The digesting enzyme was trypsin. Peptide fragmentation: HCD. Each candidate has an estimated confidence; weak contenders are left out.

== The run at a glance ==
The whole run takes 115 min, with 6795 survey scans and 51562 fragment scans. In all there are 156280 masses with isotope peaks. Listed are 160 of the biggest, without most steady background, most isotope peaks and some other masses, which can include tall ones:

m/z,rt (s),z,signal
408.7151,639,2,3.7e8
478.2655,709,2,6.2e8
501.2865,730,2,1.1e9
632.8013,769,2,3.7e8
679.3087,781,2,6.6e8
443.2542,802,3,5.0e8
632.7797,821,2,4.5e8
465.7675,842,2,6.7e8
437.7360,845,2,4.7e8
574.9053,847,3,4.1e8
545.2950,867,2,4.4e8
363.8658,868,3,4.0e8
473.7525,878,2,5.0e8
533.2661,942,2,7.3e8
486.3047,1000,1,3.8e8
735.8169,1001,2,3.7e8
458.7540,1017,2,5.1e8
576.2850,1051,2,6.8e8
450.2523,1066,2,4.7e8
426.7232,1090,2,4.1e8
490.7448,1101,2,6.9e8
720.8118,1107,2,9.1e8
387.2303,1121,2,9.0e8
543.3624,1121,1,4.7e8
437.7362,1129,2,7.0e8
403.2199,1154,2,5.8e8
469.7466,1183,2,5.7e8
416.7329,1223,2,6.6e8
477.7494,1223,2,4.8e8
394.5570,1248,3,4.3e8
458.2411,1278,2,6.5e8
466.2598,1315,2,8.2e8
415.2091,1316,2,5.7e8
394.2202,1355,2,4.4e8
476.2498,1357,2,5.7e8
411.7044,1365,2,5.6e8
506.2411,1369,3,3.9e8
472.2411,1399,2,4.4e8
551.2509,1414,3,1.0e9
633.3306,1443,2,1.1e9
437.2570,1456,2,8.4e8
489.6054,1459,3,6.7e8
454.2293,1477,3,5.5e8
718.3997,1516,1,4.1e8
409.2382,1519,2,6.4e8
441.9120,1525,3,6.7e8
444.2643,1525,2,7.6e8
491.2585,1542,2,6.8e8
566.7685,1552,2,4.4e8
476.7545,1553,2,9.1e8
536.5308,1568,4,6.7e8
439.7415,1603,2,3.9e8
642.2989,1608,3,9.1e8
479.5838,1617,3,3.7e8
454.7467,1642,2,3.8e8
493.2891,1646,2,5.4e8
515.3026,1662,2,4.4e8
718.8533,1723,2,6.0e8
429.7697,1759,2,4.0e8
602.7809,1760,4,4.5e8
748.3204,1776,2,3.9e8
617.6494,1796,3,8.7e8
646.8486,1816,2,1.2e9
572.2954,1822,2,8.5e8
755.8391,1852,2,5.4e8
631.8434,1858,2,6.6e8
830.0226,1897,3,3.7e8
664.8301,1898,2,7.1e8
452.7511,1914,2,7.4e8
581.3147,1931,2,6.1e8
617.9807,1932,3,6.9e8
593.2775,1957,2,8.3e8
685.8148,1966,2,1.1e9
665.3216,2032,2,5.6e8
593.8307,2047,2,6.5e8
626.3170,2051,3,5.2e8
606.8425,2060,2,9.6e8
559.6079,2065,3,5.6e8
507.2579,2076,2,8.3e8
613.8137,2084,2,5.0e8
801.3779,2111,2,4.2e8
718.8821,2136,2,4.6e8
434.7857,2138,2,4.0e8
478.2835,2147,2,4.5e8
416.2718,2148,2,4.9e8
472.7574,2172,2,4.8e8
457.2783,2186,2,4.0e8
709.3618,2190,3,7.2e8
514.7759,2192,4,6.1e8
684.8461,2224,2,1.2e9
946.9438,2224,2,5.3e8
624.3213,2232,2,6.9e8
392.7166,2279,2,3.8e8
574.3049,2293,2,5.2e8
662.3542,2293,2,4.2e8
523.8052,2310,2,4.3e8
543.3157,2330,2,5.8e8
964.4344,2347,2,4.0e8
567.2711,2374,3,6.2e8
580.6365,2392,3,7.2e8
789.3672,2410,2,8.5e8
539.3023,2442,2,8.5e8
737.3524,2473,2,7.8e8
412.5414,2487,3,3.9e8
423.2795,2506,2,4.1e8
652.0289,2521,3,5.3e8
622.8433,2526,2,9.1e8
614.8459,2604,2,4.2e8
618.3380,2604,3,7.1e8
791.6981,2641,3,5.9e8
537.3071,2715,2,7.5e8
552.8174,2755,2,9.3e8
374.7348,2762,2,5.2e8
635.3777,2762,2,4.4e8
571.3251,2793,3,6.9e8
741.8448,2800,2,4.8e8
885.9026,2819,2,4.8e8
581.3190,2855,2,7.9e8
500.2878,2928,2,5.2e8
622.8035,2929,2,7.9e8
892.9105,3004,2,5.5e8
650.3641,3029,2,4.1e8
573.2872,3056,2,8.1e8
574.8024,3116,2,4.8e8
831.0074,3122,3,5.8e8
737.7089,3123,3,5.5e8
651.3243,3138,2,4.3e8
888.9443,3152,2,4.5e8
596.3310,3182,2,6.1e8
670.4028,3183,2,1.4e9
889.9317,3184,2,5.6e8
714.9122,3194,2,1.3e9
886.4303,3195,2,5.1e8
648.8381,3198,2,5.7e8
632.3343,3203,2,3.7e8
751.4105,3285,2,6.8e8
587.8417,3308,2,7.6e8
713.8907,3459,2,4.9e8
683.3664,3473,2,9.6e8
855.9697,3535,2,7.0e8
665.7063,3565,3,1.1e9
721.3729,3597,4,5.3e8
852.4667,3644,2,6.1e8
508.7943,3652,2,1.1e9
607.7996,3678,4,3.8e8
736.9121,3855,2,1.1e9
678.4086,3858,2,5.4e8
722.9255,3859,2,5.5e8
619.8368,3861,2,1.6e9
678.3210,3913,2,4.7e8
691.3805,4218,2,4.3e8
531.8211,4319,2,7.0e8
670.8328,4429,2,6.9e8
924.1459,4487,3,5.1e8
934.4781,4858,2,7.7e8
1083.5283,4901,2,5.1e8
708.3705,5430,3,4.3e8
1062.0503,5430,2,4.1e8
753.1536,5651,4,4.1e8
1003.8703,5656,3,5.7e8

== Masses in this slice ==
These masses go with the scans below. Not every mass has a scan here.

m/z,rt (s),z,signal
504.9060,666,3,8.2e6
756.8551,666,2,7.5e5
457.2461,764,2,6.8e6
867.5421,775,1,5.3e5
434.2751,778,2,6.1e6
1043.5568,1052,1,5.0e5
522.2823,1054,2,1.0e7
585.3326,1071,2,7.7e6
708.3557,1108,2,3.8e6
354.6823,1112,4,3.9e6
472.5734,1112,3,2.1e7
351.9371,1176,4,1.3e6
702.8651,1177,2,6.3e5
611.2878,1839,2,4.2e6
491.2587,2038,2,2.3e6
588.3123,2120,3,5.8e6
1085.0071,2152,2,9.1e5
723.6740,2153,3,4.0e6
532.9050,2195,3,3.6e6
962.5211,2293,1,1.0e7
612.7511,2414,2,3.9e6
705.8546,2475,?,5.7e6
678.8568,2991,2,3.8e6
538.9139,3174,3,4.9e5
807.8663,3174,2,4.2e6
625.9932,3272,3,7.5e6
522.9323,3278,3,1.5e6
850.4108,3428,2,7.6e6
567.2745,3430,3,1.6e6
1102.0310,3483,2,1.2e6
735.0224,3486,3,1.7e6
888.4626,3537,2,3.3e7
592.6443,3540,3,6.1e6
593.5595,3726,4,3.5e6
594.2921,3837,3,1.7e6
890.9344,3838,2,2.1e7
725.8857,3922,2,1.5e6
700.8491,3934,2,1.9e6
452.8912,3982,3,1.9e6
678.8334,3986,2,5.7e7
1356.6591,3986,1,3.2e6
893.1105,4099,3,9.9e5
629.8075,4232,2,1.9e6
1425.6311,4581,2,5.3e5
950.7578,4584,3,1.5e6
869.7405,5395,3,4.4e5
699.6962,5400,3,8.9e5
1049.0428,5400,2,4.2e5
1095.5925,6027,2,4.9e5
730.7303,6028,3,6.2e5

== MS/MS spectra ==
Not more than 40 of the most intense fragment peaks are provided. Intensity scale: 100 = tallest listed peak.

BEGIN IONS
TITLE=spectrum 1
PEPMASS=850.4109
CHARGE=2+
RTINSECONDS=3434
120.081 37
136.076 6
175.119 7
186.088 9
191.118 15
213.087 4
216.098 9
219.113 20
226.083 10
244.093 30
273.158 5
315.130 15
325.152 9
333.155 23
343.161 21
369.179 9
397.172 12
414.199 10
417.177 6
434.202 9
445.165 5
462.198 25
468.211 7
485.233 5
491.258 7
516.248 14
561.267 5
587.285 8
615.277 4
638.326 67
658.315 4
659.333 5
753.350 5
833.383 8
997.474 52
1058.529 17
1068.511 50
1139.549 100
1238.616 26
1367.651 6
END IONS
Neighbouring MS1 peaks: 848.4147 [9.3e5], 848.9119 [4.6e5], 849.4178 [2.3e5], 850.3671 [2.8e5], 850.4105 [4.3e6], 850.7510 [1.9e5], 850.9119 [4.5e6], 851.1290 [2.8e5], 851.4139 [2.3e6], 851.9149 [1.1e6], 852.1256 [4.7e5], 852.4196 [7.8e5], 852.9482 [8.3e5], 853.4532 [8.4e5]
Possible peptides:
* FANEVAAFPDFGTTGR - 0.99
Annotated peaks:
immonium F 120.08
y1 175.12
internal AN 186.09
a2 191.12
internal PD 213.09
internal NE-CO 216.10
b2 219.11
internal NE-H2O 226.08
internal NE 244.09
internal ANE 315.13
internal NEV-H2O 325.15
b3 333.16
internal NEV 343.16
internal ANEV 414.20
internal PDFG 417.18
a4 434.20
b4 462.20
y5 491.26
b5 561.27
b6-NH3 615.28
y6 638.33
y7 753.35
b8-NH3 833.38
y9 997.47
y10 1068.51
y11 1139.55
y12 1238.62

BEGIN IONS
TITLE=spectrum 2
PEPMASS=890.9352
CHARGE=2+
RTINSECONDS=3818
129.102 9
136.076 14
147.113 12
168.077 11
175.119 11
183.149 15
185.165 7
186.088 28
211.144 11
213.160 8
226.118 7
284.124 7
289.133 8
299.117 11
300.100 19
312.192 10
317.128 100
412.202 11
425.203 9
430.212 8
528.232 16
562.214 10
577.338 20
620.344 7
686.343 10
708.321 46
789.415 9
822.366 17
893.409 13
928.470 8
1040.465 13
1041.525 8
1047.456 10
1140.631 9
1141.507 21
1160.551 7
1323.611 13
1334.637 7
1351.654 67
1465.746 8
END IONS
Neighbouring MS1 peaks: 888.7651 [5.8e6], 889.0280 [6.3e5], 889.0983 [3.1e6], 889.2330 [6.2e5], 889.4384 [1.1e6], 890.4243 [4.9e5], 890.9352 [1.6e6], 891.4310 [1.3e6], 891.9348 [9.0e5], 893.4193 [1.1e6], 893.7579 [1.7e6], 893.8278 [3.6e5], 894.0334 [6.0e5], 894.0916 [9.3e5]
Possible peptides:
* QGMLPLTFANPADYDK - 0.99
Annotated peaks:
y1-H2O 129.10
immonium Y 136.08
y1 147.11
b2-H2O 168.08
internal LP-CO 183.15
b2 186.09
internal LP 211.14
internal PAD 284.12
a3 289.13
b3-H2O 299.12
b3-NH3 300.10
internal PLT 312.19
b3 317.13
b4-H2O 412.20
y3 425.20
b4 430.21
internal PADYD 562.21
y6 708.32
y7 822.37
y8 893.41
y9 1040.47
y10 1141.51
y12-NH3 1334.64
y12 1351.65

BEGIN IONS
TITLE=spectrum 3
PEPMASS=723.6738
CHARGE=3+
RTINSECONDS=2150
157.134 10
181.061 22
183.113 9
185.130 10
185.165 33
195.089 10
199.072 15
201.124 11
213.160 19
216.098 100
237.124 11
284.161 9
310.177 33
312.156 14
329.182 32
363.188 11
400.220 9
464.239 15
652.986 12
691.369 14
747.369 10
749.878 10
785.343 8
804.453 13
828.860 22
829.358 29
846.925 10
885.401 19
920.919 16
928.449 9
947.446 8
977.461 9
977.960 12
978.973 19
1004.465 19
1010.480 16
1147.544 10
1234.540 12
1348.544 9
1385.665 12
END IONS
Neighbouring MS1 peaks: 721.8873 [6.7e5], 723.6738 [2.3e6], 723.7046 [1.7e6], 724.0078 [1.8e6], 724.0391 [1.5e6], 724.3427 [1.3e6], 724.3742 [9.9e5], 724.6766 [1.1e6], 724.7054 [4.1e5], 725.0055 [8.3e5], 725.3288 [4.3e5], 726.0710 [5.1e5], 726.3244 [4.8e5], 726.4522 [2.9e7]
Possible peptides:
* SQLALSGDYSHC[Carbamidomethyl]ANQNIYK - 0.99
Annotated peaks:
internal LA-CO 157.13
internal LS-H2O 183.11
internal LA 185.13
b2-NH3 199.07
internal LS 201.12
b2 216.10
y2 310.18
b3-NH3 312.16
b3 329.18
b4 400.22
y13++ 785.34
y14++ 828.86
y14++ isotope 829.36
y15++ 885.40
y16++ 920.92
y17++ 977.46
y17++ isotope 977.96
b10-H2O 1004.47
y8 1010.48
y9 1147.54

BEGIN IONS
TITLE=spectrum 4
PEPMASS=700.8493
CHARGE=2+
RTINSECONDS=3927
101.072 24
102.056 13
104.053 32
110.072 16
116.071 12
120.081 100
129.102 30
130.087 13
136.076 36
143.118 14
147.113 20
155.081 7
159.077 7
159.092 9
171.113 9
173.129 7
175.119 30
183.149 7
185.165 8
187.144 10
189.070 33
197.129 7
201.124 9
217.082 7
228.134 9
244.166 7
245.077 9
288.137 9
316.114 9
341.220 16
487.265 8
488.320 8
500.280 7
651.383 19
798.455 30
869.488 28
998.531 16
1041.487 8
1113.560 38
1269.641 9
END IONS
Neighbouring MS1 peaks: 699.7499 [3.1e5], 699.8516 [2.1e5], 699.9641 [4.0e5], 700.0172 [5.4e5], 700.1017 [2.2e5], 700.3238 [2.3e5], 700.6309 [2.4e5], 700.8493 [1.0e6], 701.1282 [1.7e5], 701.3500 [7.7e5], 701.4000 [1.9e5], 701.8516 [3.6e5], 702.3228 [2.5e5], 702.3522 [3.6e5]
Possible peptides:
* MGVDEAFYTLVR - 0.99
Annotated peaks:
immonium E 102.06
immonium M 104.05
immonium F 120.08
immonium Y 136.08
y1 175.12
b2 189.07
internal DE-CO 217.08
internal DE 245.08
b3 288.14
internal DEA 316.11
y4 488.32
y5 651.38
y6 798.46
y7 869.49
y8 998.53
y9 1113.56
y11 1269.64

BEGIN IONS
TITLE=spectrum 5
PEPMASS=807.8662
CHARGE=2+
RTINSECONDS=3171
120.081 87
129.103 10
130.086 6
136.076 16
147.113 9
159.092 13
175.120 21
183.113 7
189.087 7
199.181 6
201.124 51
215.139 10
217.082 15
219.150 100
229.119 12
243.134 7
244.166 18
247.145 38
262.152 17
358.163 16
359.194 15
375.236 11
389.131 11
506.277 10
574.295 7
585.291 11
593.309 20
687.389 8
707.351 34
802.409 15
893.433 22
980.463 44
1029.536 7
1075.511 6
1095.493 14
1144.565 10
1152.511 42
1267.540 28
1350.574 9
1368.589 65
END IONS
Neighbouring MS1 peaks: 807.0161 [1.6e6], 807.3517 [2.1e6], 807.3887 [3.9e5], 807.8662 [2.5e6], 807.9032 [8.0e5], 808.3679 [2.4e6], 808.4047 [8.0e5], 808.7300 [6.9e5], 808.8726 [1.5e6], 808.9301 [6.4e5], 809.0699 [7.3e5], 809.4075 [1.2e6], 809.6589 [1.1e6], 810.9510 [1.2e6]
Possible peptides:
* FVTDGDSWNSMISR - 0.99
Annotated peaks:
immonium F 120.08
immonium W 159.09
y1 175.12
internal VT-H2O 183.11
internal TD-CO 189.09
internal VT 201.12
internal TD 217.08
a2 219.15
b2 247.15
y2 262.15
y3 375.24
internal TDGD 389.13
y4 506.28
y5 593.31
y6 707.35
y7 893.43
y8 980.46
y9 1095.49
y10 1152.51
y11 1267.54
y12-H2O 1350.57
y12 1368.59

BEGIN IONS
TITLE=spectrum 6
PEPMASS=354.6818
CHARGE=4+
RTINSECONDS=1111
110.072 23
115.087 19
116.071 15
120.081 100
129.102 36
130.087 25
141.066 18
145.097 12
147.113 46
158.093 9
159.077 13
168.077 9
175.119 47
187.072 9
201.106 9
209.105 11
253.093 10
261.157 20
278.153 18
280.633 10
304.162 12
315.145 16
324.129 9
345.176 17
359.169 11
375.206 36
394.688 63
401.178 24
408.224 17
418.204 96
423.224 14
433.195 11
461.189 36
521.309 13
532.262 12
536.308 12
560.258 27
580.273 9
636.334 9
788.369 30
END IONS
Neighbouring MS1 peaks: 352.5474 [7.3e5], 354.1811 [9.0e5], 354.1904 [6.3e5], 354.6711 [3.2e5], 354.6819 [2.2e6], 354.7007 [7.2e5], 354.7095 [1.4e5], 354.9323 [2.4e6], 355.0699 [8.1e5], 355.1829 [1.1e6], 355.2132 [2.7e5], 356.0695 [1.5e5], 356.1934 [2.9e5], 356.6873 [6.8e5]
Possible peptides:
* AHDHVIDPINER - 0.99
Annotated peaks:
immonium H 110.07
y1-NH3 158.09
y1 175.12
b2 209.11
internal HD 253.09
b5++ 280.63
y2 304.16
b3 324.13
b7++ 394.69
y3-NH3 401.18
y3 418.20
a4 433.20
b4 461.19
a5 532.26
b5 560.26
b7 788.37

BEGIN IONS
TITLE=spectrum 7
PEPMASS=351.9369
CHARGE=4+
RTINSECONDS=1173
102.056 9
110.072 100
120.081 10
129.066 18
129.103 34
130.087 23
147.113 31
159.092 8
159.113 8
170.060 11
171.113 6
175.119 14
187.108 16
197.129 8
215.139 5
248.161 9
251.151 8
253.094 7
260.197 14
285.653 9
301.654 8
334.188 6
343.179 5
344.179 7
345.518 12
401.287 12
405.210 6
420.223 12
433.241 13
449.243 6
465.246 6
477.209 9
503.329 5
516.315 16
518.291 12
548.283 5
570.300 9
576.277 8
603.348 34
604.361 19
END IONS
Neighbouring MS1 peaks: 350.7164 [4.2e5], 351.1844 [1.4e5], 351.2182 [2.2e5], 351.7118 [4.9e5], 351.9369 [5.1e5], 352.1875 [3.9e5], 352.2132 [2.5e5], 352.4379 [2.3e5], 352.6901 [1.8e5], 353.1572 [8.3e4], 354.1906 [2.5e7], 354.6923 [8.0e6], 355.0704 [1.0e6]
Possible peptides:
* EQLHDVLHANTK - 0.99
Annotated peaks:
a1 102.06
immonium H 110.07
y1-H2O 129.10
y1-NH3 130.09
y1 147.11
y2 248.16
y5++ 285.65
y9+++ 345.52
y4 433.24
y8++ 449.24
internal LHDV 465.25
y5 570.30

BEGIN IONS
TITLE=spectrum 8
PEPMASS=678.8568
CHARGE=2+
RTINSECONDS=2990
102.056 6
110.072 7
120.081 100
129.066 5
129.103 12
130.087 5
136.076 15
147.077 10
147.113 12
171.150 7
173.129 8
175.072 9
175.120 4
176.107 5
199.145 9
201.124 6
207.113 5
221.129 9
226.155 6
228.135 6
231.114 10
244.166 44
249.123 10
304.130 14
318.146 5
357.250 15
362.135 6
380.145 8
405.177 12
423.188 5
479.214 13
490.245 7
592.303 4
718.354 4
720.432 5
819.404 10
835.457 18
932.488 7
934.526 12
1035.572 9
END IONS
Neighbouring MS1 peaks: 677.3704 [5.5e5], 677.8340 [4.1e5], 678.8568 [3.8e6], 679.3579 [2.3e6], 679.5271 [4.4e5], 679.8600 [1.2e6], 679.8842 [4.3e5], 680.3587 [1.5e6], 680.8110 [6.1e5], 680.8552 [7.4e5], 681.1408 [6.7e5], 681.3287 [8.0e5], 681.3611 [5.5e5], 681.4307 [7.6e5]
Possible peptides:
* SSFTVDTYVLPK - 0.99
Annotated peaks:
immonium F 120.08
y1-H2O 129.10
y1-NH3 130.09
immonium Y 136.08
a2 147.08
y1 147.11
internal TV-CO 173.13
b2 175.07
internal TV 201.12
internal FT-CO 221.13
y2-H2O 226.16
internal FT-H2O 231.11
y2 244.17
internal FT 249.12
b3-H2O 304.13
y3 357.25
internal DTY-H2O 362.14
internal DTY 380.15
b4-H2O 405.18
b4 423.19
internal VDTY 479.21
y6 720.43
y7 835.46
y8 934.53
y9 1035.57

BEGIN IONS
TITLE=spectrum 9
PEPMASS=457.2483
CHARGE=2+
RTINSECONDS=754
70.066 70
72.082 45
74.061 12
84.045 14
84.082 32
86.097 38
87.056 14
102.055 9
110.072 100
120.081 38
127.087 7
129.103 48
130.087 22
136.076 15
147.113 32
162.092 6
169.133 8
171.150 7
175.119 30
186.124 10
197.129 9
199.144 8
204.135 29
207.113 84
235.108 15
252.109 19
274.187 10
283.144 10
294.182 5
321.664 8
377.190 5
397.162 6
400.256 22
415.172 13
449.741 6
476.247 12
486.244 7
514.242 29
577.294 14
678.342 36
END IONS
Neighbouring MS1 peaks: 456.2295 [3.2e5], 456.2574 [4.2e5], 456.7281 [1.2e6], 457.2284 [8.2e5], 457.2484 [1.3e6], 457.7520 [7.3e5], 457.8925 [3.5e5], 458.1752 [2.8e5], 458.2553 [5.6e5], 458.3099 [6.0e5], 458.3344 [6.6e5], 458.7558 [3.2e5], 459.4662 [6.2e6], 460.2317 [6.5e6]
Possible peptides:
* HNYVPVGK - 0.99
Annotated peaks:
immonium P 70.07
immonium V 72.08
immonium K-NH3 84.08
immonium N 87.06
immonium H 110.07
y1-H2O 129.10
y1-NH3 130.09
immonium Y 136.08
y1 147.11
internal VP-CO 169.13
y2-H2O 186.12
internal VP 197.13
y2 204.14
b2 252.11
b3-H2O 397.16
y4 400.26
b3 415.17
a4 486.24
b4 514.24

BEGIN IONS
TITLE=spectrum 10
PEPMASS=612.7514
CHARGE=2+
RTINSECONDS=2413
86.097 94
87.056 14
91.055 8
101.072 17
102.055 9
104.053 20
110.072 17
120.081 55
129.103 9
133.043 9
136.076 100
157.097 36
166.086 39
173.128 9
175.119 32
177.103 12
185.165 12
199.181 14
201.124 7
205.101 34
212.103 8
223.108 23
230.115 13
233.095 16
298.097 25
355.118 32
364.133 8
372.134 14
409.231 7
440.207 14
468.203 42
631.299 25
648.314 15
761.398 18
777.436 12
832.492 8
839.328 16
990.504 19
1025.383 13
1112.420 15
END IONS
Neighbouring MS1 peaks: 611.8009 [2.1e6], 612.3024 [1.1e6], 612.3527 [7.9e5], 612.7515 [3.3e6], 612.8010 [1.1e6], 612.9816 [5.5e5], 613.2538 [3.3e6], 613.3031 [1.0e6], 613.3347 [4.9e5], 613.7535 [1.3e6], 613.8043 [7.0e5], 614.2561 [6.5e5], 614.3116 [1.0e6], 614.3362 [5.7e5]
Possible peptides:
* C[Carbamidomethyl]HGLPC[Carbamidomethyl]NYGF - 0.99
Annotated peaks:
immonium L/I 86.10
immonium N 87.06
immonium H 110.07
immonium F 120.08
a1 133.04
immonium Y 136.08
y1 166.09
y2 223.11
b2 298.10
b3 355.12
internal PC[Carbamidomethyl]N 372.13
a4 440.21
b4 468.20
b7 839.33

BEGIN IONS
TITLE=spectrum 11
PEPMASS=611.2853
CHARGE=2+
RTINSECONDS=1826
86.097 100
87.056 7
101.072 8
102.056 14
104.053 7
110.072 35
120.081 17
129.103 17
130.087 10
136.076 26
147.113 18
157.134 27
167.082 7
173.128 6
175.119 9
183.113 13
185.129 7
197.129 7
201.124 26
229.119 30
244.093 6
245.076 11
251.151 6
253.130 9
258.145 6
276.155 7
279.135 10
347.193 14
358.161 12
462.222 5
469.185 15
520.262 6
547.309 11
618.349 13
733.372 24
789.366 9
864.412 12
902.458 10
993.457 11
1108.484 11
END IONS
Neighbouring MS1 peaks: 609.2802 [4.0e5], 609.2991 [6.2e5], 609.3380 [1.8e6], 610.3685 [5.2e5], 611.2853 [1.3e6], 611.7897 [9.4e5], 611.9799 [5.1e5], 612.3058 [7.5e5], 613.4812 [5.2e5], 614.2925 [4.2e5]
Possible peptides:
* LDEMDASLAEK - 0.90
Annotated peaks:
immonium L/I 86.10
immonium E 102.06
immonium M 104.05
y1-H2O 129.10
y1-NH3 130.09
y1 147.11
internal LA-CO 157.13
internal LA 185.13
a2 201.12
b2 229.12
internal DE 245.08
y2-H2O 258.15
y2 276.16
y3 347.19
b3 358.16
y5 547.31
y6 618.35
y7 733.37
y8 864.41
y9 993.46
y10 1108.48

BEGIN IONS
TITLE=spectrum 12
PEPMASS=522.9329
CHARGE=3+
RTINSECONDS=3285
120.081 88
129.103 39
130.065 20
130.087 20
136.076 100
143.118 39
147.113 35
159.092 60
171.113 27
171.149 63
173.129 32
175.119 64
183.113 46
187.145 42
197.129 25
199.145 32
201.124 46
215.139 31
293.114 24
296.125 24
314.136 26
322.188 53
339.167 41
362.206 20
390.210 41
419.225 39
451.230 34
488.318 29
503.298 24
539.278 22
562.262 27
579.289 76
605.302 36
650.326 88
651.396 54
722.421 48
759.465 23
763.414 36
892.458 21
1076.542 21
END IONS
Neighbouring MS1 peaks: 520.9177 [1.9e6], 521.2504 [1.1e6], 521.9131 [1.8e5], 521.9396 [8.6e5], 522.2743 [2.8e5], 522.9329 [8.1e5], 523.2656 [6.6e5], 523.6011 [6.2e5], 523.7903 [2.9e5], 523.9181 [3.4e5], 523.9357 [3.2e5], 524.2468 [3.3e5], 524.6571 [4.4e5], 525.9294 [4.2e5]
Possible peptides:
* VVYEPSELAQEFR - 0.99
Annotated peaks:
immonium F 120.08
immonium Y 136.08
a2 171.15
y1 175.12
b2 199.15
internal YE 293.11
internal EPS-H2O 296.13
internal EPS 314.14
y2 322.19
b3 362.21
y3 451.23
y4-NH3 562.26
y4 579.29
y5 650.33
y6 763.41
y7 892.46
y9 1076.54

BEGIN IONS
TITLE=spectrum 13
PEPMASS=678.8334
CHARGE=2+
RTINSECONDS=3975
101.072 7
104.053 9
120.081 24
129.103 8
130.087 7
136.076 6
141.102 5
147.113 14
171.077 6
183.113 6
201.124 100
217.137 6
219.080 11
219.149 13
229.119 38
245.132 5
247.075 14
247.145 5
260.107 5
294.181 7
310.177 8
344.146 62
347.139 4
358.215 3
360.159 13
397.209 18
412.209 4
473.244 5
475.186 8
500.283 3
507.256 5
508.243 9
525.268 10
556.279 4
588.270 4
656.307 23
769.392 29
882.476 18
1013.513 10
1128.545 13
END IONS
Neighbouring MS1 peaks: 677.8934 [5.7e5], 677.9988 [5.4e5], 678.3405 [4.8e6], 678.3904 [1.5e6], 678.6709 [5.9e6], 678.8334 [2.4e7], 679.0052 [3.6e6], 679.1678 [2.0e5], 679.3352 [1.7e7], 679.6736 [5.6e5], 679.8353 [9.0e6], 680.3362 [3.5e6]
Possible peptides:
* DLDMLLMQSYK - 0.99
Annotated peaks:
immonium Q 101.07
immonium M 104.05
y1-H2O 129.10
y1-NH3 130.09
immonium Y 136.08
y1 147.11
a2 201.12
internal ML-CO 217.14
internal DM-CO 219.08
b2 229.12
internal ML 245.13
internal DM 247.08
internal MQ 260.11
y2 310.18
b3 344.15
internal MQS 347.14
internal MLL 358.22
internal LDM 360.16
y3 397.21
internal LDML 473.24
b4 475.19
y4-H2O 507.26
y4-NH3 508.24
y4 525.27
b5 588.27
y5 656.31
y6 769.39
y7 882.48
y8 1013.51
y9 1128.55

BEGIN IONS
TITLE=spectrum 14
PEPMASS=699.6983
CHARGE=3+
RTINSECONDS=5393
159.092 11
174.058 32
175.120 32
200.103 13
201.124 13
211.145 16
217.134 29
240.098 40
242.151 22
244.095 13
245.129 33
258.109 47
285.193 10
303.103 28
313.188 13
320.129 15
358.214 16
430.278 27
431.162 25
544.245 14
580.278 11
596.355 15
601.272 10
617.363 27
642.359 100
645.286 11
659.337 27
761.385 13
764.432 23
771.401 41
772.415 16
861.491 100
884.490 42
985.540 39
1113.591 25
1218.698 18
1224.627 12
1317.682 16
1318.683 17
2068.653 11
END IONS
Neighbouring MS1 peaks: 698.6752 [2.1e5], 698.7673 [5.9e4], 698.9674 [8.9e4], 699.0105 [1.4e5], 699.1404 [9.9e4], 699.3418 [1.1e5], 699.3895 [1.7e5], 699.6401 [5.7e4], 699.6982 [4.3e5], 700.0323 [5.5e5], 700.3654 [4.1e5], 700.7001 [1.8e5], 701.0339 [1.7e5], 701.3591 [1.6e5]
Possible peptides:
* [Acetyl]-MEQIGAALQQTLEPDAAIR - 0.99
Annotated peaks:
b1 174.06
y1 175.12
internal GAA 200.10
internal EQ-H2O 240.10
internal QI 242.15
internal EQ 258.11
b2 303.10
internal ALQ 313.19
y4 430.28
b3 431.16
b4 544.25
b5 601.27
y6 642.36
y7 771.40
y8 884.49
y9 985.54
y10 1113.59
y11-NH3 1224.63

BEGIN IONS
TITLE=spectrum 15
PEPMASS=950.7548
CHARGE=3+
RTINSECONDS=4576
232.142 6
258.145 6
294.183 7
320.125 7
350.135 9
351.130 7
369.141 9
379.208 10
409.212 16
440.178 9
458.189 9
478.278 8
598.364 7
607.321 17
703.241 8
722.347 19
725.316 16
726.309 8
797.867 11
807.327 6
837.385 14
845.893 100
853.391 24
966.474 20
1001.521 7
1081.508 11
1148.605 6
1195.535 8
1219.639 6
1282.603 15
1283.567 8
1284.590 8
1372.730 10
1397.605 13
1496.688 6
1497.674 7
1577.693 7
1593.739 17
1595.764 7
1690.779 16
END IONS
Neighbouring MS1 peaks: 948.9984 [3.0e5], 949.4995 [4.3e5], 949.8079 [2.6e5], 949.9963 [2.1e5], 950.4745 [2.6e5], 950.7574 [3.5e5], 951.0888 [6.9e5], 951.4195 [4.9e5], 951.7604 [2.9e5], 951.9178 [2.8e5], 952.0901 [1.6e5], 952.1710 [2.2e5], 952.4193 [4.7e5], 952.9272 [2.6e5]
Possible peptides:
* ESSTAYDAYATPPVDSNDLMDEVFGR - 0.99
Annotated peaks:
y2 232.14
internal PPV 294.18
internal AYD 350.14
y3 379.21
internal PPVD 409.21
b5-H2O 458.19
y4 478.28
y5 607.32
y6 722.35
b8-H2O 807.33
y15-NH3++ 837.39
y15++ 845.89
y7 853.39
y8 966.47
y9 1081.51
y10 1195.54
y12 1397.61
y13 1496.69
y14 1593.74
y15 1690.78

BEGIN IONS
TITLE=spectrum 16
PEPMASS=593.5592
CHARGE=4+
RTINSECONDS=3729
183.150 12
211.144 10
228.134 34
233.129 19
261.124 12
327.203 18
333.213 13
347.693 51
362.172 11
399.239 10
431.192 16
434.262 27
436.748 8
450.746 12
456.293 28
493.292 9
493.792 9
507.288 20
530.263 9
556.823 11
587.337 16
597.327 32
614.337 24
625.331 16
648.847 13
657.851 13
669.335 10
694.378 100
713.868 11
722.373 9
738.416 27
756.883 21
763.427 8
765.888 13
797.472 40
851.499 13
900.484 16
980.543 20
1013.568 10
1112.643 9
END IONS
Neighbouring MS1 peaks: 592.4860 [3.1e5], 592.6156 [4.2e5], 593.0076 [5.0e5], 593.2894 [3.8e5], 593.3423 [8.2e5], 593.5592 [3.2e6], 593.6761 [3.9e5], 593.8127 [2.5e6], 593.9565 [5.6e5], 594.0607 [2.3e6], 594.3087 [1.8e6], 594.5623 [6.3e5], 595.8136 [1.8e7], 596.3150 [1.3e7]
Possible peptides:
* LNVLHWHLVDSESFPYTSVK - 0.99
Annotated peaks:
b2 228.13
internal PY-CO 233.13
internal PY 261.12
b3 327.20
y3 333.21
y6++ 347.69
internal PYT 362.17
y4 434.26
b7++ 450.75
b8++ 507.29
b9++ 556.82
y5 597.33
b10++ 614.34
b11-H2O++ 648.85
b11++ 657.85
y6 694.38
b12++ 722.37
b13-H2O++ 756.88
b6 763.43
b13++ 765.89
b7 900.48
b8 1013.57
b9 1112.64

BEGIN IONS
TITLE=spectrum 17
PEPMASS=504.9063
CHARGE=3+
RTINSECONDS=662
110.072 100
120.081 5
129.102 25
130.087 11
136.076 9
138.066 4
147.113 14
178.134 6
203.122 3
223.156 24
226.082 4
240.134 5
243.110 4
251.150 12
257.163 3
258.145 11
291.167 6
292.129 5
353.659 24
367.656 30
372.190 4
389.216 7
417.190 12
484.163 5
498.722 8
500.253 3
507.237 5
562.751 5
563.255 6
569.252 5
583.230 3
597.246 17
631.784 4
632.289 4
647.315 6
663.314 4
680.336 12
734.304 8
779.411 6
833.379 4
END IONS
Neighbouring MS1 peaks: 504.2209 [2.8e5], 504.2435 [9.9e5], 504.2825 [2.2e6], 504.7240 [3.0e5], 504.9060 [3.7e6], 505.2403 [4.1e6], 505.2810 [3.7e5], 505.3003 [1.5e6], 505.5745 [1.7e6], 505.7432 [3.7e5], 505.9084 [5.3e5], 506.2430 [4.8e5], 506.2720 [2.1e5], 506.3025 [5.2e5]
Possible peptides:
* HIDC[Carbamidomethyl]AHVYQNQK - 0.99
Annotated peaks:
immonium H 110.07
y1-H2O 129.10
y1-NH3 130.09
immonium Y 136.08
y1 147.11
a2 223.16
internal QN 243.11
b2 251.15
y2-H2O 257.16
y2-NH3 258.15
internal YQ 292.13
b6++ 367.66
y3-NH3 372.19
y3 389.22
b7++ 417.19
internal DC[Carbamidomethyl]AH 484.16
b8++ 498.72
b9++ 562.75
b9++ isotope 563.26
a5 569.25
b5 597.25
y10++ 631.78
y10++ isotope 632.29
y5-NH3 663.31
y5 680.34
b6 734.30
y6 779.41
b7 833.38

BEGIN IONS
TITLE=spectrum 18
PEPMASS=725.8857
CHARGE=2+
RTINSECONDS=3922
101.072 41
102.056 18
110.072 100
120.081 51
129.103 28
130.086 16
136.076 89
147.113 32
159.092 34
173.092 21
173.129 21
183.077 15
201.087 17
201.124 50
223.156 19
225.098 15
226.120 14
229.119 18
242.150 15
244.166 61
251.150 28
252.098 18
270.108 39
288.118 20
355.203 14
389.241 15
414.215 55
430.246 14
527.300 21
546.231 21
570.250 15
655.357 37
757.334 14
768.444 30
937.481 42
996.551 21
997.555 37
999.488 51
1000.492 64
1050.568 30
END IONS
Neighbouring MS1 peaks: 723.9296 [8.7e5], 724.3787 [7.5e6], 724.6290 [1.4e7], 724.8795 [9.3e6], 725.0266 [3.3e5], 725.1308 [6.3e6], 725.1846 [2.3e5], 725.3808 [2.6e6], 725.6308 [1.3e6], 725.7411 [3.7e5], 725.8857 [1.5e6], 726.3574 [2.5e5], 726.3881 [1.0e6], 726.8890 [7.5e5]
Possible peptides:
* EASIIGFNMVLEK - 0.99
Annotated peaks:
a1 102.06
immonium F 120.08
y1-H2O 129.10
y1-NH3 130.09
y1 147.11
a2 173.09
b2-H2O 183.08
b2 201.09
b3-H2O 270.11
b3 288.12
y3 389.24
y8 937.48
y9 1050.57
Apparently also in the isolation window: YIHLQLIDIQYSASHIPQSEQWPK, 4+, precursor 724.38. Ions: y2 244.17, b3 414.22, y3 430.25, b4 527.30, b5 655.36, b6 768.44, b8 996.55, y8 999.49

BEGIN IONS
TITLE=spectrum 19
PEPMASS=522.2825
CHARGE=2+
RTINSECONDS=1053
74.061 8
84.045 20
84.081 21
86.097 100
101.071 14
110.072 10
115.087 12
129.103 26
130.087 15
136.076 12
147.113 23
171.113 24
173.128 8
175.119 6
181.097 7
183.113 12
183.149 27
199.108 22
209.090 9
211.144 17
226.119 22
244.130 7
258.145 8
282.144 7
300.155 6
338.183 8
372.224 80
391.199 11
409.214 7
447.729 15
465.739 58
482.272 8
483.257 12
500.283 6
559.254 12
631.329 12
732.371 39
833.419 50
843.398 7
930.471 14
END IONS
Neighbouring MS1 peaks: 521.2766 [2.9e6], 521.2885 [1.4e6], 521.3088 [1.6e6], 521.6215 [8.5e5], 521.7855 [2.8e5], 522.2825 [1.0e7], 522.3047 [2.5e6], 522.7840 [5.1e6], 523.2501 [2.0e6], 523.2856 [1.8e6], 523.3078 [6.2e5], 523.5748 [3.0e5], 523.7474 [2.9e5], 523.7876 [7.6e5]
Possible peptides:
* LPTTMQPQK - 0.99
Annotated peaks:
immonium T 74.06
immonium Q-NH3 84.05
immonium K-NH3 84.08
immonium L/I 86.10
immonium Q 101.07
y1-H2O 129.10
y1-NH3 130.09
y1 147.11
internal PT-CO 171.11
internal PT-H2O 181.10
a2 183.15
internal PT 199.11
b2 211.14
internal QP 226.12
y2-NH3 258.15
internal PTT-H2O 282.14
internal PTT 300.16
y3 372.22
y8++ 465.74
y4-H2O 482.27
y4-NH3 483.26
y4 500.28
internal PTTMQ 559.25
y5 631.33
y6 732.37
y7 833.42
y8 930.47

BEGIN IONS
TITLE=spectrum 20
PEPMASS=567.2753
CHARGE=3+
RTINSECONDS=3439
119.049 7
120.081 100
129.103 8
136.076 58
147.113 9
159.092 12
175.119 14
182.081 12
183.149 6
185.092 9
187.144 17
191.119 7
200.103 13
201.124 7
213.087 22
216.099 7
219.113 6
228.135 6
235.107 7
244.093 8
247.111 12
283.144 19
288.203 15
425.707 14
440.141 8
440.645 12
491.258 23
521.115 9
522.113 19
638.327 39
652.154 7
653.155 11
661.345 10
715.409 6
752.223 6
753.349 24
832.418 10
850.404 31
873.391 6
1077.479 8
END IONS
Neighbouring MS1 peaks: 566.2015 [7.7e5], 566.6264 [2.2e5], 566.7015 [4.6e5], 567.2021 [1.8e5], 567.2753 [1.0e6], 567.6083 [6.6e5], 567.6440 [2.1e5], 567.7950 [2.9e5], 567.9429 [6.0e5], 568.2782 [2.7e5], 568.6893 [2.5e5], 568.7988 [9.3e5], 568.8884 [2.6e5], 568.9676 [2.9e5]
The same neutral mass as scan 1, in a different charge state and at about the same time. The peaks in common include that scan's b2, y1, y5, y6 and y7.
Possible peptides:
* FANEVAAFPDFGTTGR - 0.90
Annotated peaks:
immonium F 120.08
y1 175.12
internal PD-CO 185.09
a2 191.12
internal PD 213.09
internal NE-CO 216.10
b2 219.11
internal NE 244.09
y8++ 425.71
y5 491.26
y6 638.33
y7 753.35
b8 850.40

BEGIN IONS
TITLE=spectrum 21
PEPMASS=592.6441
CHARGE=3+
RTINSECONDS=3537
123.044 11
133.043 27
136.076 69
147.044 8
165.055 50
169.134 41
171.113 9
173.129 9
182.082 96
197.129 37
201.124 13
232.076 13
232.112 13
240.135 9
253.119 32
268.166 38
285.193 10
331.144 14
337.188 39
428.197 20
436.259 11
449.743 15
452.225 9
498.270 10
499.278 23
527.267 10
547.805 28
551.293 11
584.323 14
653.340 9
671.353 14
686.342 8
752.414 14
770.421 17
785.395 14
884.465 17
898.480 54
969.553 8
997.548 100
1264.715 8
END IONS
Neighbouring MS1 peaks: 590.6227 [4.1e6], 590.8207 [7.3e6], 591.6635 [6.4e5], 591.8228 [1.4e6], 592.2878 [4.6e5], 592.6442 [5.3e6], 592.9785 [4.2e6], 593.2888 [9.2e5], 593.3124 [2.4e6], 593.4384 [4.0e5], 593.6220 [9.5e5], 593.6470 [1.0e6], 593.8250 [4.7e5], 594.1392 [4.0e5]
Possible peptides:
* ISFVHSVQVPVAC[Carbamidomethyl]VAY - 0.99
Annotated peaks:
immonium C(cam) 133.04
immonium Y 136.08
internal VP-CO 169.13
internal VA 171.11
a2 173.13
y1 182.08
internal VP 197.13
b2 201.12
internal AC[Carbamidomethyl] 232.08
y2 253.12
internal PVA 268.17
internal VAC[Carbamidomethyl] 331.14
internal PVAC[Carbamidomethyl] 428.20
b8++ 449.74
internal HSVQ 452.23
b9++ 499.28
internal PVAC[Carbamidomethyl]V 527.27
b10++ 547.81
b5 584.32
b6-H2O 653.34
b6 671.35
b7-H2O 752.41
b7 770.42
b8 898.48
a9 969.55
b9 997.55
b12 1264.72

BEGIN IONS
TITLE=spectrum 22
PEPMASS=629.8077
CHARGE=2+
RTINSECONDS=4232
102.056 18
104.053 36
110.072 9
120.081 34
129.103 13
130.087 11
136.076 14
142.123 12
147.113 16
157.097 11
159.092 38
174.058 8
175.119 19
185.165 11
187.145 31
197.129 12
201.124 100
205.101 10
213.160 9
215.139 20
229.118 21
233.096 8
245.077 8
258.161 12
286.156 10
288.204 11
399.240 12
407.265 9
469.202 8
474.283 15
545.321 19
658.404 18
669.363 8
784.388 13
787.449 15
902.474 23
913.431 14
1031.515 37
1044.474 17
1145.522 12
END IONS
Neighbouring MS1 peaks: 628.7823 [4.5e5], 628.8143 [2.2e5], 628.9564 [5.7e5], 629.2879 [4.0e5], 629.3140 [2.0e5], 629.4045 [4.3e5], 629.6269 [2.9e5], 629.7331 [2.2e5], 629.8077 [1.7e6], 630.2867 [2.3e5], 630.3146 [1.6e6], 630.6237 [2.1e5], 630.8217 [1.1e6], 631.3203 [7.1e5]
Possible peptides:
* ITMEDFDFLK - 0.99
Annotated peaks:
immonium E 102.06
immonium M 104.05
immonium F 120.08
y1-H2O 129.10
y1-NH3 130.09
y1 147.11
a2 187.15
b2-H2O 197.13
b2 215.14
y3 407.27
y5 669.36
y6 784.39
y7 913.43
y8 1044.47
y9 1145.52
Apparently also in the isolation window: DIEDELAWIR, 2+, precursor 630.32. Ions: y1 175.12, b2 229.12, y2 288.20, y3 474.28, y4 545.32, y5 658.40, y6 787.45, y7 902.47, y8 1031.52

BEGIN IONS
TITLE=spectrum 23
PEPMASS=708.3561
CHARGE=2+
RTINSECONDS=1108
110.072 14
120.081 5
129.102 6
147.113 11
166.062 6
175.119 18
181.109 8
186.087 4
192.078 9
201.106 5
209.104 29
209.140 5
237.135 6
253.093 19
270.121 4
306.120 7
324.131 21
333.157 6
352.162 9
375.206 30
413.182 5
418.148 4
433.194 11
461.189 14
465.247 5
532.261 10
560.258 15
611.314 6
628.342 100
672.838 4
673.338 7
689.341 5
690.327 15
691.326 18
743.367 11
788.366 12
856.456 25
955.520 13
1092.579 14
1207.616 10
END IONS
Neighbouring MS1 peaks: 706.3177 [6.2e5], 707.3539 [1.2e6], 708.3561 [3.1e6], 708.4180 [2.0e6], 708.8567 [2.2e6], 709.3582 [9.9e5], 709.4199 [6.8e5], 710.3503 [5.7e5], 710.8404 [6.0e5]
Same neutral mass as scan 6, in a different charge state and at about the same time. Recurring here: that scan's b2, b3, b4, b5, b7 and y1.
Possible peptides:
* AHDHVIDPINER - 0.99
Annotated peaks:
immonium H 110.07
y1 175.12
a2 181.11
b2 209.10
internal HV-CO 209.14
internal HV 237.14
internal HD 253.09
b3-H2O 306.12
b3 324.13
internal DHV 352.16
a4 433.19
b4 461.19
internal DHVI 465.25
a5 532.26
b5 560.26
y5-NH3 611.31
y5 628.34
y11++ 672.84
b6 673.34
y6 743.37
b7 788.37
y7 856.46
y8 955.52
y9 1092.58
y10 1207.62

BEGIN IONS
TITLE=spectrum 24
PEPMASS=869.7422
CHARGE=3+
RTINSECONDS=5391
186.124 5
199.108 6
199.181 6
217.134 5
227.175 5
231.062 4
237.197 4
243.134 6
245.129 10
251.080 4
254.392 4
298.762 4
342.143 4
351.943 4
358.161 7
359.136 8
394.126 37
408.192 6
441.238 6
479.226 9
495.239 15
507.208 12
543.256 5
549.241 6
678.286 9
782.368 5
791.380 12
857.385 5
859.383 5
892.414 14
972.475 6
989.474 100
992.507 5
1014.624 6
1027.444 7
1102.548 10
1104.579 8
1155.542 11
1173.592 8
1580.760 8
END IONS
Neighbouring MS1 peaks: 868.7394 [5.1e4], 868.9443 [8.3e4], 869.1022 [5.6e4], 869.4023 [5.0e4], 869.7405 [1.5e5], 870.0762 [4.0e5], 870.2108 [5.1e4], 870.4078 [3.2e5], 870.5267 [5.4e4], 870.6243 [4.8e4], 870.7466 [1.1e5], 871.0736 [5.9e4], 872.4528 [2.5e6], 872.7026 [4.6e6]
Possible peptides:
* DDYILEDYPFYALPTLEMNER - 0.99
Annotated peaks:
internal PT 199.11
internal IL-CO 199.18
internal PF-CO 217.13
internal IL 227.18
b2 231.06
internal LE 243.13
internal PF 245.13
internal LED 358.16
b3 394.13
internal YPF 408.19
internal PTLE 441.24
internal PFYA 479.23
y8++ 495.24
b4 507.21
y4 549.24
y5 678.29
y13-NH3++ 782.37
y6 791.38
y7 892.41
y8 989.47
b8 1027.44
y9 1102.55
y10 1173.59
y13 1580.76

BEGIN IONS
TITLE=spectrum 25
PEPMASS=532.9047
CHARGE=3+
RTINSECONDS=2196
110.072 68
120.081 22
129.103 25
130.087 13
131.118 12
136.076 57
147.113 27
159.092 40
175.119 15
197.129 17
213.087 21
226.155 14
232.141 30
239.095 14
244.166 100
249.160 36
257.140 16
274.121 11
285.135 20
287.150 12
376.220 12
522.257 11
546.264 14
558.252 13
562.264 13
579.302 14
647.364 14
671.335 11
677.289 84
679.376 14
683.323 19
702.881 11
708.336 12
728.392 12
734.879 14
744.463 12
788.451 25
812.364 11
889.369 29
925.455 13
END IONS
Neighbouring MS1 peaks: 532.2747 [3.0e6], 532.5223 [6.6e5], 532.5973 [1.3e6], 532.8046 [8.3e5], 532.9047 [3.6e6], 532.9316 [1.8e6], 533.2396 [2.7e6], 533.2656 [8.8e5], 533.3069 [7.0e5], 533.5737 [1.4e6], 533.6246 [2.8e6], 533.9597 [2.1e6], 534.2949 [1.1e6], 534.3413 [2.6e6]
Possible peptides:
* FREEDPDWYDPK - 0.99
Annotated peaks:
immonium F 120.08
y1-H2O 129.10
y1-NH3 130.09
immonium Y 136.08
y1 147.11
immonium W 159.09
internal DP 213.09
y2-H2O 226.16
y2 244.17
b2-NH3 287.15
y4 522.26
b4 562.26
b5 677.29
y5 708.34
b7 889.37

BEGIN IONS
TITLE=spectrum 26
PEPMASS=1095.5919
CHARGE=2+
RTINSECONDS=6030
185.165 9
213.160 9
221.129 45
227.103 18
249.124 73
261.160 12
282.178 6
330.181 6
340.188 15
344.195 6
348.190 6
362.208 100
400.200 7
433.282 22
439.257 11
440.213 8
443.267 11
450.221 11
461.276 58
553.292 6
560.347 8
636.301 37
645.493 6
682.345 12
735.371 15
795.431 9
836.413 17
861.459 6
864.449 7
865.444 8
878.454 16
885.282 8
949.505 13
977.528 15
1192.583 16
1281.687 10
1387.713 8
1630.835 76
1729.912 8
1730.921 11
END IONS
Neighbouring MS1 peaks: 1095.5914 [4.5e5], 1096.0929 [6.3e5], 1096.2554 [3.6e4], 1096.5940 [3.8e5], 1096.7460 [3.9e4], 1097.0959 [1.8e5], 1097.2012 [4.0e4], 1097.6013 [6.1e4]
Possible peptides:
* TFLVVPELVNELTVWTDSK - 0.99
Annotated peaks:
internal LV-CO 185.17
internal LV 213.16
a2 221.13
internal PE 227.10
b2 249.12
internal FL 261.16
internal PEL 340.19
b3-H2O 344.20
b3 362.21
a4 433.28
internal VPEL 439.26
b4-H2O 443.27
y4 450.22
b4 461.28
b5 560.35
y5 636.30
internal PELVNE 682.35
y6 735.37
y7 836.41
y15++ 865.44
y8 949.51
y10 1192.58
y12-NH3 1387.71
y14 1630.84
y15 1729.91
y15 isotope 1730.92

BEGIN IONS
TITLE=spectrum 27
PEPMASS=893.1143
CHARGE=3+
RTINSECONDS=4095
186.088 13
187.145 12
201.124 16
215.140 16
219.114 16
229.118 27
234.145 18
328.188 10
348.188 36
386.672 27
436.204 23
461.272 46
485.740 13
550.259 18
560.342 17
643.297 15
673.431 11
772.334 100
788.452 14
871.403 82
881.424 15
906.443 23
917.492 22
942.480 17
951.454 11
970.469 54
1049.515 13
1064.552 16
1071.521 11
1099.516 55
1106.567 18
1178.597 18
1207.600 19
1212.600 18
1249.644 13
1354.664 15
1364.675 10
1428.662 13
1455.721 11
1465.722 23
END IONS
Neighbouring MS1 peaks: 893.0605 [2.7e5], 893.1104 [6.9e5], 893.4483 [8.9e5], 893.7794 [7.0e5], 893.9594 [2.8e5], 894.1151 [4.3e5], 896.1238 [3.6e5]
Possible peptides:
* RGGGGSGNEVVELTDANFEDLVLNSK - 0.90
Annotated peaks:
internal AN 186.09
internal LT-CO 187.15
internal EV-CO 201.12
internal LT 215.14
internal EV 229.12
y2 234.15
internal EVV 328.19
y3 348.19
b9++ 386.67
b10++ 436.20
y4 461.27
b11++ 485.74
b12++ 550.26
y5 560.34
b8 643.30
y6 673.43
b9 772.33
y7 788.45
b10 871.40
y8 917.49
a11 942.48
b11 970.47
y9 1064.55
a12 1071.52
b12 1099.52
y10 1178.60
b13 1212.60
y11 1249.64
y12 1364.68
b15 1428.66
y13 1465.72

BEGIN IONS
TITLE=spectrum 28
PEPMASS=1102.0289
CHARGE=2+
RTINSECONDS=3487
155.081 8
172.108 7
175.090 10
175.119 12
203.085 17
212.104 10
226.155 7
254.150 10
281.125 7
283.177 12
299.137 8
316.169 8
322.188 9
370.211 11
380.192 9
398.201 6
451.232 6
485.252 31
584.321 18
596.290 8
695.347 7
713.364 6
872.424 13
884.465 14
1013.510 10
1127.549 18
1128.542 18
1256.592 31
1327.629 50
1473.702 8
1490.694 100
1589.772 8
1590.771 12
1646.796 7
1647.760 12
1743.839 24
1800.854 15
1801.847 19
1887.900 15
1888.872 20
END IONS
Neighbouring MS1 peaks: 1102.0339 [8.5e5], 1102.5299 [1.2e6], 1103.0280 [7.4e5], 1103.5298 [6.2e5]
Possible peptides:
* AMLSGPGVYAENESNVVYFR - 0.99
Annotated peaks:
internal GP 155.08
a2 175.09
y1 175.12
b2 203.09
internal GPG 212.10
internal PGV 254.15
internal SGPG 299.14
b3 316.17
y2 322.19
y3 485.25
y4 584.32
b7-H2O 596.29
b8 713.36
y15++ 872.42
y7 884.47
y8 1013.51
y9 1127.55
y10 1256.59
y11 1327.63
y12 1490.69
y13 1589.77
y13 isotope 1590.77
y14 1646.80
y15 1743.84
y16 1800.85
y16 isotope 1801.85
y17 1887.90

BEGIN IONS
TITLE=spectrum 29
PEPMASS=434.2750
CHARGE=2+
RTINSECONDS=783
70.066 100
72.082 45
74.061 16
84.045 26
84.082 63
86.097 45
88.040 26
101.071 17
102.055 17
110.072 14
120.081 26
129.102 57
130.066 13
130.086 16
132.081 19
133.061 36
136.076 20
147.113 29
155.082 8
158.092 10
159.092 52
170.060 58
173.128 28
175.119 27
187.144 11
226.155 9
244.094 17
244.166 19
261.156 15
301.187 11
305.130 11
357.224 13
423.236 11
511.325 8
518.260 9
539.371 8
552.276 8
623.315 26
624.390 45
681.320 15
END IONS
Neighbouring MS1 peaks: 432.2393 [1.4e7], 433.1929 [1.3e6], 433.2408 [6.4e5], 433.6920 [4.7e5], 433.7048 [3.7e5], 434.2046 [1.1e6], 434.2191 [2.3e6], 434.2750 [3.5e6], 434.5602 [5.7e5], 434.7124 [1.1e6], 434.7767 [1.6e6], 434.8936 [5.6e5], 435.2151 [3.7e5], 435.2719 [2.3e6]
Possible peptides:
* SLRPLGPK - 0.98
Annotated peaks:
immonium P 70.07
immonium K-NH3 84.08
immonium L/I 86.10
y1-H2O 129.10
y1-NH3 130.09
y1 147.11
a2 173.13
y2-H2O 226.16
y2 244.17
y3 301.19
b3 357.22
y5 511.33
b6 624.39

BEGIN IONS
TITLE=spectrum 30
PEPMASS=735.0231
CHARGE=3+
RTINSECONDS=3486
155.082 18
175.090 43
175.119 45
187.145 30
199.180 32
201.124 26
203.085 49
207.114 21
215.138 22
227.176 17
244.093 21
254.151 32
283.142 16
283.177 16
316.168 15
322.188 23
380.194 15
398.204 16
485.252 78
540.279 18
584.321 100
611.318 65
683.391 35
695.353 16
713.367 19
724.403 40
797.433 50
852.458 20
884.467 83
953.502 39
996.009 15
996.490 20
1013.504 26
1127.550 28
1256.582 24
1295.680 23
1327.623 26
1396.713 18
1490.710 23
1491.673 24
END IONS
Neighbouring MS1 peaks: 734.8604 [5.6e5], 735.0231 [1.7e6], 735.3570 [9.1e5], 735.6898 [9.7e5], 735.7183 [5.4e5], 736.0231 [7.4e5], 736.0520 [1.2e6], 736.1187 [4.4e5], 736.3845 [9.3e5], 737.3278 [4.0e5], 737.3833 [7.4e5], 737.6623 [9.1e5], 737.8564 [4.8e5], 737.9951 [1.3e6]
Same neutral mass as scan 28, in a different charge state and at about the same time. Shared peaks include scan 28's y1, y2, y3, y4, y7, y8, y9 and y11.
Possible peptides:
* AMLSGPGVYAENESNVVYFR - 0.99
Annotated peaks:
internal GP 155.08
a2 175.09
y1 175.12
internal LS 201.12
b2 203.09
internal EN 244.09
internal PGV 254.15
b3 316.17
y2 322.19
y3 485.25
y4 584.32
y5 683.39
b8-H2O 695.35
b8 713.37
y6 797.43
y7 884.47
y8-NH3 996.49
y8 1013.50
y9 1127.55
y11 1327.62
Apparently also in the isolation window: LTGTLEGHTGWVTQIATYTR, 3+, precursor 735.72. Ions: b2 215.14, y4 540.28, y5 611.32, y6 724.40, y7 852.46, y8 953.50, y11 1295.68

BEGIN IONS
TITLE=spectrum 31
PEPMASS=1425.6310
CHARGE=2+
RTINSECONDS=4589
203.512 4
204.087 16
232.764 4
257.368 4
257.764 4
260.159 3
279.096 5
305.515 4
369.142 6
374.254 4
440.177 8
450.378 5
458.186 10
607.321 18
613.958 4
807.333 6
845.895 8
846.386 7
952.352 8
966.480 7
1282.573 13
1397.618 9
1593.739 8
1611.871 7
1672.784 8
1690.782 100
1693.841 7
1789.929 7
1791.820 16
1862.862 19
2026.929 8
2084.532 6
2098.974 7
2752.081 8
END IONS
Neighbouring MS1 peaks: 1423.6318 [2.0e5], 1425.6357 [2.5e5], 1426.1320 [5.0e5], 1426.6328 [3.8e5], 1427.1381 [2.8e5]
The same neutral mass as scan 15, in a different charge state and at about the same time. The peaks in common include that scan's y5, y8, y12, y14, y15 and y15++.
Possible peptides:
* ESSTAYDAYATPPVDSNDLMDEVFGR - 0.90
Annotated peaks:
b5-H2O 458.19
y5 607.32
y15++ 845.90
y8 966.48
y11 1282.57
y12 1397.62
y14 1593.74
y15-H2O 1672.78
y15 1690.78
y16 1791.82
y17 1862.86

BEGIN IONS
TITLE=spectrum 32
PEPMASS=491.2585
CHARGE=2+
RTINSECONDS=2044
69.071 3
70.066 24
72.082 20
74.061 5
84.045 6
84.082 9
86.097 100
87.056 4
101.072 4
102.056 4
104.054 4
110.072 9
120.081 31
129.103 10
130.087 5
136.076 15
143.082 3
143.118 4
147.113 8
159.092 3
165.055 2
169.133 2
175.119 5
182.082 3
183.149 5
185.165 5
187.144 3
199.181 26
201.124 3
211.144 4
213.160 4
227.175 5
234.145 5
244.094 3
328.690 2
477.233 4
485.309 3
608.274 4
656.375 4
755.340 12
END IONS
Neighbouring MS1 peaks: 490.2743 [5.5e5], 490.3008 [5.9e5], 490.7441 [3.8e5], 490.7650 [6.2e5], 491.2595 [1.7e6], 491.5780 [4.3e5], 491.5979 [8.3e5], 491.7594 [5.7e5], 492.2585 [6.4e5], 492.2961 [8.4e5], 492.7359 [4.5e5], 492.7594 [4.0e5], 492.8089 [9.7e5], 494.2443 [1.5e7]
Possible peptides:
* IIFMNESK - 0.99
Annotated peaks:
immonium E-H2O 84.05
immonium K-NH3 84.08
immonium L/I 86.10
immonium N 87.06
immonium E 102.06
immonium M 104.05
immonium F 120.08
y1-H2O 129.10
y1-NH3 130.09
y1 147.11
a2 199.18
b2 227.18
y2 234.15
internal NE 244.09
y4 477.23
y5 608.27
y6 755.34

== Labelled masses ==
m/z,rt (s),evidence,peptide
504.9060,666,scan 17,HIDC[Carbamidomethyl]AHVYQNQK
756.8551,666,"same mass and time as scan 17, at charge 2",HIDC[Carbamidomethyl]AHVYQNQK
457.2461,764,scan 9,HNYVPVGK
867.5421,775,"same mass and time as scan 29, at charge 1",SLRPLGPK
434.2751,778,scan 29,SLRPLGPK
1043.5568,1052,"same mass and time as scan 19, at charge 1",LPTTMQPQK
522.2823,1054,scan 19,LPTTMQPQK
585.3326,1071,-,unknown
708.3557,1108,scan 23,AHDHVIDPINER
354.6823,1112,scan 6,AHDHVIDPINER
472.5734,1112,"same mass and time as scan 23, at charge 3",AHDHVIDPINER
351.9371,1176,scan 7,EQLHDVLHANTK
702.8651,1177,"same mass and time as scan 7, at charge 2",EQLHDVLHANTK
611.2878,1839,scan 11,LDEMDASLAEK
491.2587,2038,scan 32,IIFMNESK
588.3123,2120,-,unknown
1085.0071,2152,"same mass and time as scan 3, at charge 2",SQLALSGDYSHC[Carbamidomethyl]ANQNIYK
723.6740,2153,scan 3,SQLALSGDYSHC[Carbamidomethyl]ANQNIYK
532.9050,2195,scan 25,FREEDPDWYDPK
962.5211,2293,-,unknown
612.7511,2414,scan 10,C[Carbamidomethyl]HGLPC[Carbamidomethyl]NYGF
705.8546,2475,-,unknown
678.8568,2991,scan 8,SSFTVDTYVLPK
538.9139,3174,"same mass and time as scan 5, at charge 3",FVTDGDSWNSMISR
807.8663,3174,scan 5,FVTDGDSWNSMISR
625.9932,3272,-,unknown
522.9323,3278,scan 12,VVYEPSELAQEFR
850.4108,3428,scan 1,FANEVAAFPDFGTTGR
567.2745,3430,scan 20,FANEVAAFPDFGTTGR
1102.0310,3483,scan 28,AMLSGPGVYAENESNVVYFR
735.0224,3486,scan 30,AMLSGPGVYAENESNVVYFR
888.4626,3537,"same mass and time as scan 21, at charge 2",ISFVHSVQVPVAC[Carbamidomethyl]VAY
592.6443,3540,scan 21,ISFVHSVQVPVAC[Carbamidomethyl]VAY
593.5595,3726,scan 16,LNVLHWHLVDSESFPYTSVK
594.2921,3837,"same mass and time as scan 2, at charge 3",QGMLPLTFANPADYDK
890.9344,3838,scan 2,QGMLPLTFANPADYDK
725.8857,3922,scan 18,EASIIGFNMVLEK
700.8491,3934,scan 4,MGVDEAFYTLVR
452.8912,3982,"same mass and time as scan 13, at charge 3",DLDMLLMQSYK
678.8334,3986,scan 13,DLDMLLMQSYK
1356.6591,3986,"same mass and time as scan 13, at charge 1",DLDMLLMQSYK
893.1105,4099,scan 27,RGGGGSGNEVVELTDANFEDLVLNSK
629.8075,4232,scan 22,ITMEDFDFLK
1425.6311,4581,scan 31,ESSTAYDAYATPPVDSNDLMDEVFGR
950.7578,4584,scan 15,ESSTAYDAYATPPVDSNDLMDEVFGR
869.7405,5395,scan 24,DDYILEDYPFYALPTLEMNER
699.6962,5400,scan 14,[Acetyl]-MEQIGAALQQTLEPDAAIR
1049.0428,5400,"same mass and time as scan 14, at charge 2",[Acetyl]-MEQIGAALQQTLEPDAAIR
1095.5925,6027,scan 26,TFLVVPELVNELTVWTDSK
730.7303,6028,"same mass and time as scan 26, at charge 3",TFLVVPELVNELTVWTDSK